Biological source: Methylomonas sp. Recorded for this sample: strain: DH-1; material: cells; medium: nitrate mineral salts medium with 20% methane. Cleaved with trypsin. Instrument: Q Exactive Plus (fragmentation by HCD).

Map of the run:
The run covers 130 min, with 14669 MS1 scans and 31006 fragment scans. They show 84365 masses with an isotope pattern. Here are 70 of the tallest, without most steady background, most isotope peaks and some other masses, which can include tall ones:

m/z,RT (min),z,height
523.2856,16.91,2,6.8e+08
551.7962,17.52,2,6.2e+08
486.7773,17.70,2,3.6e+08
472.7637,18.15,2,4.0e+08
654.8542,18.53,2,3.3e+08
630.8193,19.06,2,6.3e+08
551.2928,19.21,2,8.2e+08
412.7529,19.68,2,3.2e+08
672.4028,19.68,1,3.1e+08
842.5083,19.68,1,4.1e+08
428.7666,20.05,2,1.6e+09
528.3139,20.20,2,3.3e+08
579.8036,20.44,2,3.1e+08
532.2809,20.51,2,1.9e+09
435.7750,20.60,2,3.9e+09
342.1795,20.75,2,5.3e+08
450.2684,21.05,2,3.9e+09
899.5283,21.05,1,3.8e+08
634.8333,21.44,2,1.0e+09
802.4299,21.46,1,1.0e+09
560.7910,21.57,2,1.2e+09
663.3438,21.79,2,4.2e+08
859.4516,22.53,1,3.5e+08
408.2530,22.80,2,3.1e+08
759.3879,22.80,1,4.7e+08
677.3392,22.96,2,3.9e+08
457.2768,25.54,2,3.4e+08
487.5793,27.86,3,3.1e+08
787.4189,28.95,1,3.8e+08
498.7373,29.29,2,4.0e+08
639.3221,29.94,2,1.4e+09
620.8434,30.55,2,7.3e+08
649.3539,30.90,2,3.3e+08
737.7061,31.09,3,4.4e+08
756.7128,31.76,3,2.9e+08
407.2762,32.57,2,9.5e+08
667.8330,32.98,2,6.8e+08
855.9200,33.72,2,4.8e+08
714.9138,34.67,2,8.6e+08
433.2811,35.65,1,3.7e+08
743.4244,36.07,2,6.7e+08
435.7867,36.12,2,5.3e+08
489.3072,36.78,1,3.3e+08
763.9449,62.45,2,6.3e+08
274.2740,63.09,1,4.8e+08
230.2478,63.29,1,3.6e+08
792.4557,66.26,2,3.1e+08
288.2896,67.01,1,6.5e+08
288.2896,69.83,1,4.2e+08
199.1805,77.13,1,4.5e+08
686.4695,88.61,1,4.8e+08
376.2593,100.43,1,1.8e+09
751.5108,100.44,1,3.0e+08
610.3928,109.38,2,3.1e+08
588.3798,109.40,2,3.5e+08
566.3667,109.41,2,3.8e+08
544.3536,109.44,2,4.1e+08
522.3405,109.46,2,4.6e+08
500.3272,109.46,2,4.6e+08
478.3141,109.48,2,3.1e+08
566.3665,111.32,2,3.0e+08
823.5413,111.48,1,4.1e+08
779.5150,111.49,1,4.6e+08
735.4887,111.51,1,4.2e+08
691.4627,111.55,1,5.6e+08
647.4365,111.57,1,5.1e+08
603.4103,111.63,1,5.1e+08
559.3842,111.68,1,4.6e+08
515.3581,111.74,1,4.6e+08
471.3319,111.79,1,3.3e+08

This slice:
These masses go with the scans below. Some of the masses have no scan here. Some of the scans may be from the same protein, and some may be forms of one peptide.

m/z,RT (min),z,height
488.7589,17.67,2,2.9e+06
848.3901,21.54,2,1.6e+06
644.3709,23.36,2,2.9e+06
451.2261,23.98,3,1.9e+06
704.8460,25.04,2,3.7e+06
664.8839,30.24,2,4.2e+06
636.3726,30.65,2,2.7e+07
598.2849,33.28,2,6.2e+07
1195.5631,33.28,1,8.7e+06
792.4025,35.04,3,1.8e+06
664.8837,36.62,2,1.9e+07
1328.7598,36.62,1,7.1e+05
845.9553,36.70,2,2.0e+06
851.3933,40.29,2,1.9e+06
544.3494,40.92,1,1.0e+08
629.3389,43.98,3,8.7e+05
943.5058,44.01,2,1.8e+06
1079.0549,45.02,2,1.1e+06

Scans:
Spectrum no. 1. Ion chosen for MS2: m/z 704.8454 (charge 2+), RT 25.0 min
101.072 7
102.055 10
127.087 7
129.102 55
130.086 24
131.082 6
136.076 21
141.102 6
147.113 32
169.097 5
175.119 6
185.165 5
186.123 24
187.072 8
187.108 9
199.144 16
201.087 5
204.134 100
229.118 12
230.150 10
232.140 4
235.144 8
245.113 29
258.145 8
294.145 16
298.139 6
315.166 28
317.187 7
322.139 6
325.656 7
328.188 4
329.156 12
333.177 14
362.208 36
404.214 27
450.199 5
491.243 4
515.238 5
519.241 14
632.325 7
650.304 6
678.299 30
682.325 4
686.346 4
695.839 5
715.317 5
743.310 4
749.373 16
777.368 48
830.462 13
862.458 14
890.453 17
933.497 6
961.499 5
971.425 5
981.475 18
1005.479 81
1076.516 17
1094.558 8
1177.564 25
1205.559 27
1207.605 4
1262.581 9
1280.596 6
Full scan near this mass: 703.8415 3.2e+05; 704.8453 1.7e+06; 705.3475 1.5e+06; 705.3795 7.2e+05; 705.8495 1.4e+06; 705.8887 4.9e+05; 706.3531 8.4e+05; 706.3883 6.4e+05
Top candidate: (cam)-RDWYVIDAEGK
Probability correct: 65%
Also possible: RD(cam)WYVIDAEGK, 5%
Ions assigned for the leading candidate: 147.113 y1, 204.134 y2, 333.177 y3, 404.214 y4, 519.241 y5, 632.325 y6, 329.156 b2, 515.238 b3, 678.299 b4, 777.368 b5, 890.453 b6, 1005.479 b7, 1076.516 b8, 1205.559 b9, 1262.581 b10, 129.102 y1-H2O, 130.086 y1-NH3, 186.123 y2-H2O, 187.108 y2-NH3, 315.166 y3-H2O, 650.304 a4, 749.373 a5, 862.458 a6, 1177.564 a9, 695.839 prec-H2O(2+), 187.072 internal DA, 201.087 internal AE, 229.118 internal ID, 328.188 internal VID, 102.055 immonium E, 136.076 immonium Y

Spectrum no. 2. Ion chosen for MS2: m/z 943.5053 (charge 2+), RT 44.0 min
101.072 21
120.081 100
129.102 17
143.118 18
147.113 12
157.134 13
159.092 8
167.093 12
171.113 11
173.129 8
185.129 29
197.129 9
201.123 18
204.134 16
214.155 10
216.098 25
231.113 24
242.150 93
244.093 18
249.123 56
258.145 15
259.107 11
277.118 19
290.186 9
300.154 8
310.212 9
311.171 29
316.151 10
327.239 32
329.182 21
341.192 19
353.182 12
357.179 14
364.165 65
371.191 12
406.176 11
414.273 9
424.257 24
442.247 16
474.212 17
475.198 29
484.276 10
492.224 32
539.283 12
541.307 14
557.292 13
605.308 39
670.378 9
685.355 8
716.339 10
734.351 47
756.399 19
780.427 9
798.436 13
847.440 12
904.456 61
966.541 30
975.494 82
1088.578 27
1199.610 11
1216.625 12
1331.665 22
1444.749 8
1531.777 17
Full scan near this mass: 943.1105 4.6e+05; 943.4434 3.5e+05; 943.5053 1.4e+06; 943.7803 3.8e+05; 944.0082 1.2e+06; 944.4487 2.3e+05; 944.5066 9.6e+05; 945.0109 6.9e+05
Top candidate: LAGLSLDQIAGIELQC(cam)GK
Probability correct: 99%
Ions assigned: 147.113 y1, 204.134 y2, 364.165 y3, 492.224 y4, 605.308 y5, 734.351 y6, 847.440 y7, 904.456 y8, 975.494 y9, 1088.578 y10, 1331.665 y12, 1444.749 y13, 1531.777 y14, 185.129 b2, 242.150 b3, 670.378 b7, 798.436 b8, 129.102 y1-H2O, 474.212 y4-H2O, 475.198 y4-NH3, 716.339 y6-H2O, 1199.610 y11-NH3, 424.257 b5-H2O, 780.427 b8-H2O, 157.134 a2, 214.155 a3, 143.118 internal GL-CO, 171.113 internal GL, 173.129 internal LS-CO, 201.123 internal LS, 216.098 internal DQ-CO, 244.093 internal DQ, 258.145 internal GLS, 300.154 internal GIE, 316.151 internal SLD, 329.182 internal AGLS, 353.182 internal ELQ-H2O, 357.179 internal LDQ, 371.191 internal ELQ, 484.276 internal IELQ, 101.072 immonium Q

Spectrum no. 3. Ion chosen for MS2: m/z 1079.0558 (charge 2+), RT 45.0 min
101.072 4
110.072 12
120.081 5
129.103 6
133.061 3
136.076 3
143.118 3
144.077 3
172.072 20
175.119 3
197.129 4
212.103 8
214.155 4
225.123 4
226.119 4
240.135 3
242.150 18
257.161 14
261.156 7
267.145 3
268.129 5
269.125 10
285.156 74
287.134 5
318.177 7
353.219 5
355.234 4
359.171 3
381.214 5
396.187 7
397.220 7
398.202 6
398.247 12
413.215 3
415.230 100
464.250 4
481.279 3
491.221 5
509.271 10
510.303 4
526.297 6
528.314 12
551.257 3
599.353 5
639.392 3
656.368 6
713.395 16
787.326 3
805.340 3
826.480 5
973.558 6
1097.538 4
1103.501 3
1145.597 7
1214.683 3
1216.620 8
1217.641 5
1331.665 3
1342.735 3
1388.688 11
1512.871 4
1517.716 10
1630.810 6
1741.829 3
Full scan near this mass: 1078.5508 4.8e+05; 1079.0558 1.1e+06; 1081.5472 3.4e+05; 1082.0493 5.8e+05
Top candidate: NGLIQIEGDAGDFLGGALPGNK with an M+1 precursor
Probability correct: 95%
Ions assigned: 261.156 y2, 318.177 y3, 415.230 y4, 528.314 y5, 599.353 y6, 656.368 y7, 713.395 y8, 826.480 y9, 973.558 y10, 1145.597 y12, 1216.620 y13, 1331.665 y14, 1388.688 y15, 1517.716 y16, 1630.810 y17, 172.072 b2, 285.156 b3, 526.297 b5, 129.103 y1-H2O, 397.220 y4-H2O, 398.202 y4-NH3, 1741.829 y18-NH3, 267.145 b3-H2O, 268.129 b3-NH3, 381.214 b4-NH3, 509.271 b5-NH3, 144.077 a2, 257.161 a3, 214.155 internal IQ-CO, 242.150 internal IQ, 269.125 internal PGN, 355.234 internal LIQ, 101.072 immonium Q, 120.081 immonium F

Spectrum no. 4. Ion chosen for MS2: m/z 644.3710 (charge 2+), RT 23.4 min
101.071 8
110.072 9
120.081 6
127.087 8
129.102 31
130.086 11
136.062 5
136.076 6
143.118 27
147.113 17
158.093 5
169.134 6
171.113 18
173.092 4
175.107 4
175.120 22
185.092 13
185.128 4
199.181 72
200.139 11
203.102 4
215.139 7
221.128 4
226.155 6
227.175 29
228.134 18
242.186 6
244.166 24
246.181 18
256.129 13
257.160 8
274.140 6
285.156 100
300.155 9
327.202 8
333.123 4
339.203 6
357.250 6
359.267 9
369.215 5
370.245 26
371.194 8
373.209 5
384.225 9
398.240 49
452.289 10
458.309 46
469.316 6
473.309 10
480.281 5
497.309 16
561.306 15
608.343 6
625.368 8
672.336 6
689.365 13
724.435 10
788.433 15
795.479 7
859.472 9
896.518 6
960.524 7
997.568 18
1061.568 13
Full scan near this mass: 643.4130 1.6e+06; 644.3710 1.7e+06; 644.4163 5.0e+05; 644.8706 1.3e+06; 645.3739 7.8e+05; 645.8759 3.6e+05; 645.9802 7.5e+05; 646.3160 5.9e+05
Top candidate: IITTAVQGM(ox)LPK
Probability correct: 99%
Ions assigned: 147.113 y1, 244.166 y2, 357.250 y3, 561.306 y5, 689.365 y6, 788.433 y7, 859.472 y8, 960.524 y9, 1061.568 y10, 227.175 b2, 129.102 y1-H2O, 130.086 y1-NH3, 226.155 y2-H2O, 497.309 y5-CH4SO, 625.368 y6-CH4SO, 672.336 y6-NH3, 724.435 y7-CH4SO, 896.518 y9-CH4SO, 997.568 y10-CH4SO, 199.181 a2, 256.129 internal TTA-H2O, 274.140 internal TTA, 285.156 internal VQG, 333.123 internal QGM(ox), 373.209 internal TTAV, 101.071 immonium Q

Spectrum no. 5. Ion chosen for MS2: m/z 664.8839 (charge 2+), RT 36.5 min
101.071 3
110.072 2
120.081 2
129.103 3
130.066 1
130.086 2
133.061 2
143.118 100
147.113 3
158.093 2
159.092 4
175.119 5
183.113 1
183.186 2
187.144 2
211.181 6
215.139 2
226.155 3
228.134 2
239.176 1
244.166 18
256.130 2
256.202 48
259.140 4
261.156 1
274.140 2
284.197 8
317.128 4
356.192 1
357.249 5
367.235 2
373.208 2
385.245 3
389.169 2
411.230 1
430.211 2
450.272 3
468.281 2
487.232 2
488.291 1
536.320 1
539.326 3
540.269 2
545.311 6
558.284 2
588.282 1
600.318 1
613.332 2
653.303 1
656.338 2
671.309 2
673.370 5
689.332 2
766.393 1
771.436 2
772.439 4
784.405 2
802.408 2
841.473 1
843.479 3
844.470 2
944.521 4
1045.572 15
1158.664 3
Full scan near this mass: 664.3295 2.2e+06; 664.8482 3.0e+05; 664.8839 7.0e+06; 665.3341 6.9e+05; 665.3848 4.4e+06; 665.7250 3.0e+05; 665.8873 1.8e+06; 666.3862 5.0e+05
Relative to scan 4, the neutral mass is about 41.03 Da heavier. Shared peaks include scan 4's y1, y2 and y3.
Top candidate: (cam)-IITTAVQGMLPK
Probability correct: 90%
Ions assigned: 147.113 y1, 244.166 y2, 357.249 y3, 488.291 y4, 545.311 y5, 673.370 y6, 772.439 y7, 843.479 y8, 944.521 y9, 1045.572 y10, 1158.664 y11, 284.197 b2, 385.245 b3, 841.473 b8, 129.103 y1-H2O, 130.086 y1-NH3, 226.155 y2-H2O, 656.338 y6-NH3, 367.235 b3-H2O, 468.281 b4-H2O, 143.118 a1, 256.202 a2, 187.144 internal IT-CO, 215.139 internal IT, 228.134 internal VQ, 256.130 internal TTA-H2O, 274.140 internal TTA, 317.128 internal QGM, 356.192 internal AVQG, 373.208 internal TTAV, 430.211 internal QGML, 101.071 immonium Q

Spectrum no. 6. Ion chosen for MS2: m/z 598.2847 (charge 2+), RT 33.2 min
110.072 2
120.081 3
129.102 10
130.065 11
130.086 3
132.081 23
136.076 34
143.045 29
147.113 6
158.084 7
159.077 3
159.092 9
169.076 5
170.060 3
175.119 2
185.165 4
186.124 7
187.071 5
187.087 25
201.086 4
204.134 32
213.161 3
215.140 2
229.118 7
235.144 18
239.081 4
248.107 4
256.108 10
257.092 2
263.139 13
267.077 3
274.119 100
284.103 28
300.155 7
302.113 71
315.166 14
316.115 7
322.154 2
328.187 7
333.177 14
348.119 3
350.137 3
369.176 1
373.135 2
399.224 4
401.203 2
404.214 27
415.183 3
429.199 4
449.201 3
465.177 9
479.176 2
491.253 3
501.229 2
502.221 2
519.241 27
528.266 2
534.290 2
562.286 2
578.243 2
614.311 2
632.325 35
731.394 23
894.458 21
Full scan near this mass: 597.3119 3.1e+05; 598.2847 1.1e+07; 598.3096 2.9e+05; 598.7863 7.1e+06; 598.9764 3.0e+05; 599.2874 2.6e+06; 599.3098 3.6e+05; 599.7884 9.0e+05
Top candidate: DWYVIDAEGK
Probability correct: 99%
Ions assigned: 147.113 y1, 204.134 y2, 333.177 y3, 404.214 y4, 519.241 y5, 632.325 y6, 731.394 y7, 894.458 y8, 302.113 b2, 465.177 b3, 129.102 y1-H2O, 130.086 y1-NH3, 186.124 y2-H2O, 315.166 y3-H2O, 501.229 y5-H2O, 614.311 y6-H2O, 284.103 b2-H2O, 274.119 a2, 159.077 internal DA-CO, 185.165 internal VI-CO, 187.071 internal DA, 201.086 internal AE, 213.161 internal VI, 229.118 internal ID, 235.144 internal YV-CO, 263.139 internal YV, 300.155 internal IDA, 316.115 internal DAE, 328.187 internal VID, 373.135 internal DAEG, 399.224 internal VIDA, 429.199 internal IDAE, 491.253 internal YVID, 136.076 immonium Y, 159.092 immonium W

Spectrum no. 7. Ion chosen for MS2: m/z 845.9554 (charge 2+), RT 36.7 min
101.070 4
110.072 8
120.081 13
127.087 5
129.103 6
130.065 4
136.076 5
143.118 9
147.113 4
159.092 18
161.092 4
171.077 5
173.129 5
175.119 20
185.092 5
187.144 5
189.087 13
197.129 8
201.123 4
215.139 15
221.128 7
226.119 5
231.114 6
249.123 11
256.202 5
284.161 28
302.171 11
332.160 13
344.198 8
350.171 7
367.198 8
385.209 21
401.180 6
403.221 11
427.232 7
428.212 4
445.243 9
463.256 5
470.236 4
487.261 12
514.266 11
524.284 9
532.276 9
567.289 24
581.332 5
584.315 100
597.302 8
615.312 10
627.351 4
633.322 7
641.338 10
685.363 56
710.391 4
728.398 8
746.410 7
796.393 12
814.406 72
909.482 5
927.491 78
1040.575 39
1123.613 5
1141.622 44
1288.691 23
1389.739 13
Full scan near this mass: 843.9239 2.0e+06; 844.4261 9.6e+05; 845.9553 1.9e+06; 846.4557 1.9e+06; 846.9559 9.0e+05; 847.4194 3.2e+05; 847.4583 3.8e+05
Top candidate: TSLTFTLIETPPSQR
Probability correct: 99%
Ions assigned: 175.119 y1, 487.261 y4, 584.315 y5, 685.363 y6, 814.406 y7, 927.491 y8, 1040.575 y9, 1141.622 y10, 1288.691 y11, 1389.739 y12, 189.087 b2, 302.171 b3, 403.221 b4, 470.236 y4-NH3, 567.289 y5-NH3, 796.393 y7-H2O, 909.482 y8-H2O, 1123.613 y10-H2O, 171.077 b2-H2O, 284.161 b3-H2O, 385.209 b4-H2O, 532.276 b5-H2O, 633.322 b6-H2O, 746.410 b7-H2O, 161.092 a2, 173.129 internal SL-CO, 185.092 internal PS, 187.144 internal LT-CO, 197.129 internal LT-H2O, 201.123 internal SL, 215.139 internal LT, 221.128 internal TF-CO, 231.114 internal TF-H2O, 249.123 internal TF, 332.160 internal TFT-H2O, 350.171 internal TFT, 463.256 internal LTFT, 101.070 immonium Q, 120.081 immonium F

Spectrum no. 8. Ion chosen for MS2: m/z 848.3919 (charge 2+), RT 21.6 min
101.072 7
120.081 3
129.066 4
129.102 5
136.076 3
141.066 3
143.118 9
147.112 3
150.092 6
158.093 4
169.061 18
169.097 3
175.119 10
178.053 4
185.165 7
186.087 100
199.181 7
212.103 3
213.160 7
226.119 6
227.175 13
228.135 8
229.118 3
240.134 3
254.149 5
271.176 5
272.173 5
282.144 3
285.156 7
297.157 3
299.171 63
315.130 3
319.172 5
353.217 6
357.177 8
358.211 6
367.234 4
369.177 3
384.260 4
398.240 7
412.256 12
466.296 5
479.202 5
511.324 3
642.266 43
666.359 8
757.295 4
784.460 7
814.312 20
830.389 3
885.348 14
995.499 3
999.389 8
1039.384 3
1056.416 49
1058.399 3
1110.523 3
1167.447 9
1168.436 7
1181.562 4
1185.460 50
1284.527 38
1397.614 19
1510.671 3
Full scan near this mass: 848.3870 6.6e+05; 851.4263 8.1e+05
Top candidate: GQILVEGNAGDYC(cam)GSR
Probability correct: 99%
Ions assigned: 175.119 y1, 319.172 y3, 479.202 y4, 642.266 y5, 757.295 y6, 814.312 y7, 885.348 y8, 999.389 y9, 1056.416 y10, 1185.460 y11, 1284.527 y12, 1397.614 y13, 186.087 b2, 299.171 b3, 412.256 b4, 511.324 b5, 1039.384 y10-NH3, 1167.447 y11-H2O, 1168.436 y11-NH3, 169.061 b2-NH3, 282.144 b3-NH3, 158.093 a2, 271.176 a3, 384.260 a4, 129.066 internal AG, 185.165 internal LV-CO, 199.181 internal IL-CO, 213.160 internal LV, 227.175 internal IL, 229.118 internal VE, 101.072 immonium Q, 136.076 immonium Y

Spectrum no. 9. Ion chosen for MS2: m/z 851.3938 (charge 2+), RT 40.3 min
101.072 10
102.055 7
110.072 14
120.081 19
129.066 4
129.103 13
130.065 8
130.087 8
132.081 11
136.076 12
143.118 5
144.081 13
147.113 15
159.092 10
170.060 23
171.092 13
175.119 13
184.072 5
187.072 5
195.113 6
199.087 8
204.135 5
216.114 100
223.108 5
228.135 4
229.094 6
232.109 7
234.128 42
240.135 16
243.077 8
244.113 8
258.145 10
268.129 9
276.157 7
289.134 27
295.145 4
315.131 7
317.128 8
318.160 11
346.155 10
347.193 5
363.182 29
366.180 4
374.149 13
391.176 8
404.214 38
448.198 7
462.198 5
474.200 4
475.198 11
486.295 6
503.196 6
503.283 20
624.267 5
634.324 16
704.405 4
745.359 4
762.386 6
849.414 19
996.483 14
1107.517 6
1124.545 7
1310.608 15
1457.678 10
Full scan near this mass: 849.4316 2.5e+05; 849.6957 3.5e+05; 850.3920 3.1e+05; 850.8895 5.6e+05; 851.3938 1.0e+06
Top candidate: no reliable match

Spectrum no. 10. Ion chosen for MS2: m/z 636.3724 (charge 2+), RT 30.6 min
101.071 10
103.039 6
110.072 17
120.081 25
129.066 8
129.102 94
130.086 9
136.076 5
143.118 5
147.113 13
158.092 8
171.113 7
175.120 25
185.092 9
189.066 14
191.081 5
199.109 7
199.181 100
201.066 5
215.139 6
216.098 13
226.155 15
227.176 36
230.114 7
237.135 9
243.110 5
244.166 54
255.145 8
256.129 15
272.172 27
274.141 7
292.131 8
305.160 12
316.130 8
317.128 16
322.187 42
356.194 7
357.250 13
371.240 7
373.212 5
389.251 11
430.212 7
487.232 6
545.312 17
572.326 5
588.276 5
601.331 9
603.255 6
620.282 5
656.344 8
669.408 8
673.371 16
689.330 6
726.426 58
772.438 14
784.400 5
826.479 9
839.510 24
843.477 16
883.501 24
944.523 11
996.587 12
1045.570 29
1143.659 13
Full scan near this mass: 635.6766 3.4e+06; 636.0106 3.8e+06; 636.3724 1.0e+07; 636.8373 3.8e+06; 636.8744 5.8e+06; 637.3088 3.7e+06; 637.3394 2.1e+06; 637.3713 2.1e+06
Against scan 5, this peptide measures about 57.02 Da lighter. Shared peaks include that scan's y2, y3, y5, y6, y7, y8, y9 and y10. Moved by the same mass: that scan's b2 to 227.176.
Top candidate: IITTAVQGMLPK
Probability correct: 99%
Ions assigned: 147.113 y1, 244.166 y2, 357.250 y3, 545.312 y5, 673.371 y6, 772.438 y7, 843.477 y8, 944.523 y9, 1045.570 y10, 227.176 b2, 129.102 y1-H2O, 130.086 y1-NH3, 226.155 y2-H2O, 656.344 y6-NH3, 199.181 a2, 256.129 internal TTA-H2O, 274.141 internal TTA, 317.128 internal QGM, 356.194 internal AVQG, 430.212 internal QGML, 101.071 immonium Q

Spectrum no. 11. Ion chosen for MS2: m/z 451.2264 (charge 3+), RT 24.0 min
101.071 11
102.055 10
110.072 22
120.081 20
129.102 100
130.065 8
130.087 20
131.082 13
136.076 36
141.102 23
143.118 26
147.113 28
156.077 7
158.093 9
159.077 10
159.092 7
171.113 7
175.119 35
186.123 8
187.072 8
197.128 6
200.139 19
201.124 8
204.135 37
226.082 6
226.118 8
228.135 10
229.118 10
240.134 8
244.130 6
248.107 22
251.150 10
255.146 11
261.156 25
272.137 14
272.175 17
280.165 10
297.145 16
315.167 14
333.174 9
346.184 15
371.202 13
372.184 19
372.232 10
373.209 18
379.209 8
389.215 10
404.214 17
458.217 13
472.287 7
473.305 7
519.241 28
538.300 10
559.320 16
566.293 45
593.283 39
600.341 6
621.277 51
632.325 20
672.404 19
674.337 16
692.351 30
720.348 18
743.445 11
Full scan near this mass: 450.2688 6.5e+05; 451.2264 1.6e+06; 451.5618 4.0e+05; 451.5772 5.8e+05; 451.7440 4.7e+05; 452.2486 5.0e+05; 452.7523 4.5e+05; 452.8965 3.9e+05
Against scan 6, the neutral mass is about 156.10 Da heavier. Recurring here: scan 6's y1, y2, y3, y4, y5 and y6. Shifted by that mass: scan 6's b2 to 458.217 (b3 here), b3 to 621.277 (b4 here).
Top candidate: RDWYVIDAEGK
Probability correct: 99%
Ions assigned: 147.113 y1, 204.135 y2, 333.174 y3, 404.214 y4, 519.241 y5, 632.325 y6, 272.137 b2, 458.217 b3, 621.277 b4, 720.348 b5, 129.102 y1-H2O, 130.087 y1-NH3, 186.123 y2-H2O, 315.167 y3-H2O, 593.283 a4, 692.351 a5, 102.055 immonium E, 136.076 immonium Y, 159.092 immonium W

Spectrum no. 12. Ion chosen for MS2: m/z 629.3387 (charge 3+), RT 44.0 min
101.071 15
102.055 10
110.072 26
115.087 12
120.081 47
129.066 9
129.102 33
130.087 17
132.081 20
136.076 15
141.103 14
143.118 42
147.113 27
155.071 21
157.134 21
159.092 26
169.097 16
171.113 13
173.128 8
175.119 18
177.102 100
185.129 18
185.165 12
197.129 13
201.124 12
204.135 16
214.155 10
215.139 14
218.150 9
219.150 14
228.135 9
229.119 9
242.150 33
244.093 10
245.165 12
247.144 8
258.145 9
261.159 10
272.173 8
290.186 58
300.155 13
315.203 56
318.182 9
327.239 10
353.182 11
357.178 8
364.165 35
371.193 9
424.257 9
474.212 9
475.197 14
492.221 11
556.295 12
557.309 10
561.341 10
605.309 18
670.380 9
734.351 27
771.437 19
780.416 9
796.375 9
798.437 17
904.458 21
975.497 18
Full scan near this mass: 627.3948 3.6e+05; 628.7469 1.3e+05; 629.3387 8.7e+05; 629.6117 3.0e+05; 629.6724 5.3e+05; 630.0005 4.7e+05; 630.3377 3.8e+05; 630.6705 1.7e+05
The same neutral mass as scan 2, at another charge and at about the same time. Recurring here: scan 2's y1, y2, y3, y4, y5, y6, y8 and y9.
Top candidate: LAGLSLDQIAGIELQC(cam)GK
Probability correct: 99%
Ions assigned: 147.113 y1, 204.135 y2, 364.165 y3, 492.221 y4, 605.309 y5, 734.351 y6, 904.458 y8, 975.497 y9, 185.129 b2, 242.150 b3, 670.380 b7, 798.437 b8, 129.102 y1-H2O, 130.087 y1-NH3, 474.212 y4-H2O, 475.197 y4-NH3, 424.257 b5-H2O, 157.134 a2, 214.155 a3, 258.145 internal GLS, 300.155 internal GIE, 353.182 internal ELQ-H2O, 357.178 internal LDQ, 371.193 internal ELQ, 101.071 immonium Q, 102.055 immonium E

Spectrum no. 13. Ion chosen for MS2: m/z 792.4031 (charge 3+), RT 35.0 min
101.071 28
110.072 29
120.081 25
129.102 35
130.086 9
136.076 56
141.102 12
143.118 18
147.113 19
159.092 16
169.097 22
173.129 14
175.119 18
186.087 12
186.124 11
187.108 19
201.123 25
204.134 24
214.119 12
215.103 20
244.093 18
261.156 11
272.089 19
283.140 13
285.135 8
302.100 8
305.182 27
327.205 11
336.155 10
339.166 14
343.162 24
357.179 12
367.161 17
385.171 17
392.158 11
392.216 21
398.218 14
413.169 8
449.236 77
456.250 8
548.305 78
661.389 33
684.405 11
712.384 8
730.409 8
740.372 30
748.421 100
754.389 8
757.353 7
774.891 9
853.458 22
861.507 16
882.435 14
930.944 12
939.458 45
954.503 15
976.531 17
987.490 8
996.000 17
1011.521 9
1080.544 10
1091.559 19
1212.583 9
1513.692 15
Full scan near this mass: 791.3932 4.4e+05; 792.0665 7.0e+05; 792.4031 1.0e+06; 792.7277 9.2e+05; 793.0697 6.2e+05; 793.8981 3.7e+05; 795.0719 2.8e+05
Top candidate: VDQLFHITGSNADDISIVGSTGK with an M+1 precursor
Probability correct: 99%
Ions assigned: 147.113 y1, 204.134 y2, 305.182 y3, 392.216 y4, 449.236 y5, 548.305 y6, 661.389 y7, 748.421 y8, 861.507 y9, 976.531 y10, 1091.559 y11, 1080.544 y21(2+), 215.103 b2, 343.162 b3, 456.250 b4, 740.372 b6, 853.458 b7, 954.503 b8, 1011.521 b9, 1513.692 b14, 757.353 b14(2+), 129.102 y1-H2O, 130.086 y1-NH3, 186.124 y2-H2O, 730.409 y8-H2O, 187.108 a2, 173.129 internal IS-CO, 186.087 internal NA, 201.123 internal IS, 244.093 internal DQ, 285.135 internal FH, 302.100 internal ADD, 357.179 internal DQL, 398.218 internal LFH, 101.071 immonium Q, 110.072 immonium H, 120.081 immonium F

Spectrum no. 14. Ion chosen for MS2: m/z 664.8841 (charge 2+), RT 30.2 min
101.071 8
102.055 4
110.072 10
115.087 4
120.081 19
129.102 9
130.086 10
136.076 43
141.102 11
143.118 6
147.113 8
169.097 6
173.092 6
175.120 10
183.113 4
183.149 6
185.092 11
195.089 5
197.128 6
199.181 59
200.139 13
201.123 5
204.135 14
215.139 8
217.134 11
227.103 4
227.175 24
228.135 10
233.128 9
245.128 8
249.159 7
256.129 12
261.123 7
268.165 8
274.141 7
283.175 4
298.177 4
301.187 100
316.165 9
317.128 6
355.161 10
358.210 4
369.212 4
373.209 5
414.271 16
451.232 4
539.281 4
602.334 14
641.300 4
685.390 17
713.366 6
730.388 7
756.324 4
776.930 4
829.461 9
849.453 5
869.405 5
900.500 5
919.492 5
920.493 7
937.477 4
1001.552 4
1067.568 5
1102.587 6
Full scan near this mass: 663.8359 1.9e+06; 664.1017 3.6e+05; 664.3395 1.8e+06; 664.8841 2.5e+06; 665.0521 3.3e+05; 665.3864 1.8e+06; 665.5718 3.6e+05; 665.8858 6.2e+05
Top candidate: unidentified

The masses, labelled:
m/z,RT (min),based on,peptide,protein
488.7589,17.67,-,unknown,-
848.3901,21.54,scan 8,GQILVEGNAGDYC(cam)GSR,Formylmethanofuran dehydrogenase subunit C (A0A177NAC1)
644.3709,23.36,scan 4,IITTAVQGM(ox)LPK,rplM
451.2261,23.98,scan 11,RDWYVIDAEGK,rplM
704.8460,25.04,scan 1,(cam)-RDWYVIDAEGK (uncertain),"rplM, if the peptide is right"
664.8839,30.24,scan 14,unknown,-
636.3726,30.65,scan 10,IITTAVQGMLPK,rplM
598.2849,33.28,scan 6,DWYVIDAEGK,rplM
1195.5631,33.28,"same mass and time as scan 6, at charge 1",DWYVIDAEGK,rplM
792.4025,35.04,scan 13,VDQLFHITGSNADDISIVGSTGK with an M+1 precursor,Formylmethanofuran dehydrogenase subunit C (A0A177NAC1)
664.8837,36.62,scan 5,(cam)-IITTAVQGMLPK,rplM
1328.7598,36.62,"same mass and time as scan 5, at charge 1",(cam)-IITTAVQGMLPK,rplM
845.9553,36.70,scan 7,TSLTFTLIETPPSQR,Formylmethanofuran dehydrogenase subunit C (A0A177NAC1)
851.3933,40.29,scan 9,unknown,-
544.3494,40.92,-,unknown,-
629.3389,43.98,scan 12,LAGLSLDQIAGIELQC(cam)GK,Formylmethanofuran dehydrogenase subunit C (A0A177NAC1)
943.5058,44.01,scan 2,LAGLSLDQIAGIELQC(cam)GK,Formylmethanofuran dehydrogenase subunit C (A0A177NAC1)
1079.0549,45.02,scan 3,NGLIQIEGDAGDFLGGALPGNK with an M+1 precursor,Formylmethanofuran dehydrogenase subunit C (A0A177NAC1)

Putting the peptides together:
- Scans 2, 3, 7, 8, 12 and 13: 5 peptides of Formylmethanofuran dehydrogenase subunit C (A1507_00945, A0A177NAC1, Methylomonas koyamae). These scans cover residues 2-16, 27-44, 49-71, 119-140 and 165-180 of its 271 residues.
- Scans 4, 5, 6, 10 and 11: 3 peptides of Large ribosomal subunit protein uL13 (rplM, A0A177LR35, Methylomonas methanica). These scans cover residues 13-23 and 100-111 of its 142 residues. Scan 1 may belong here too.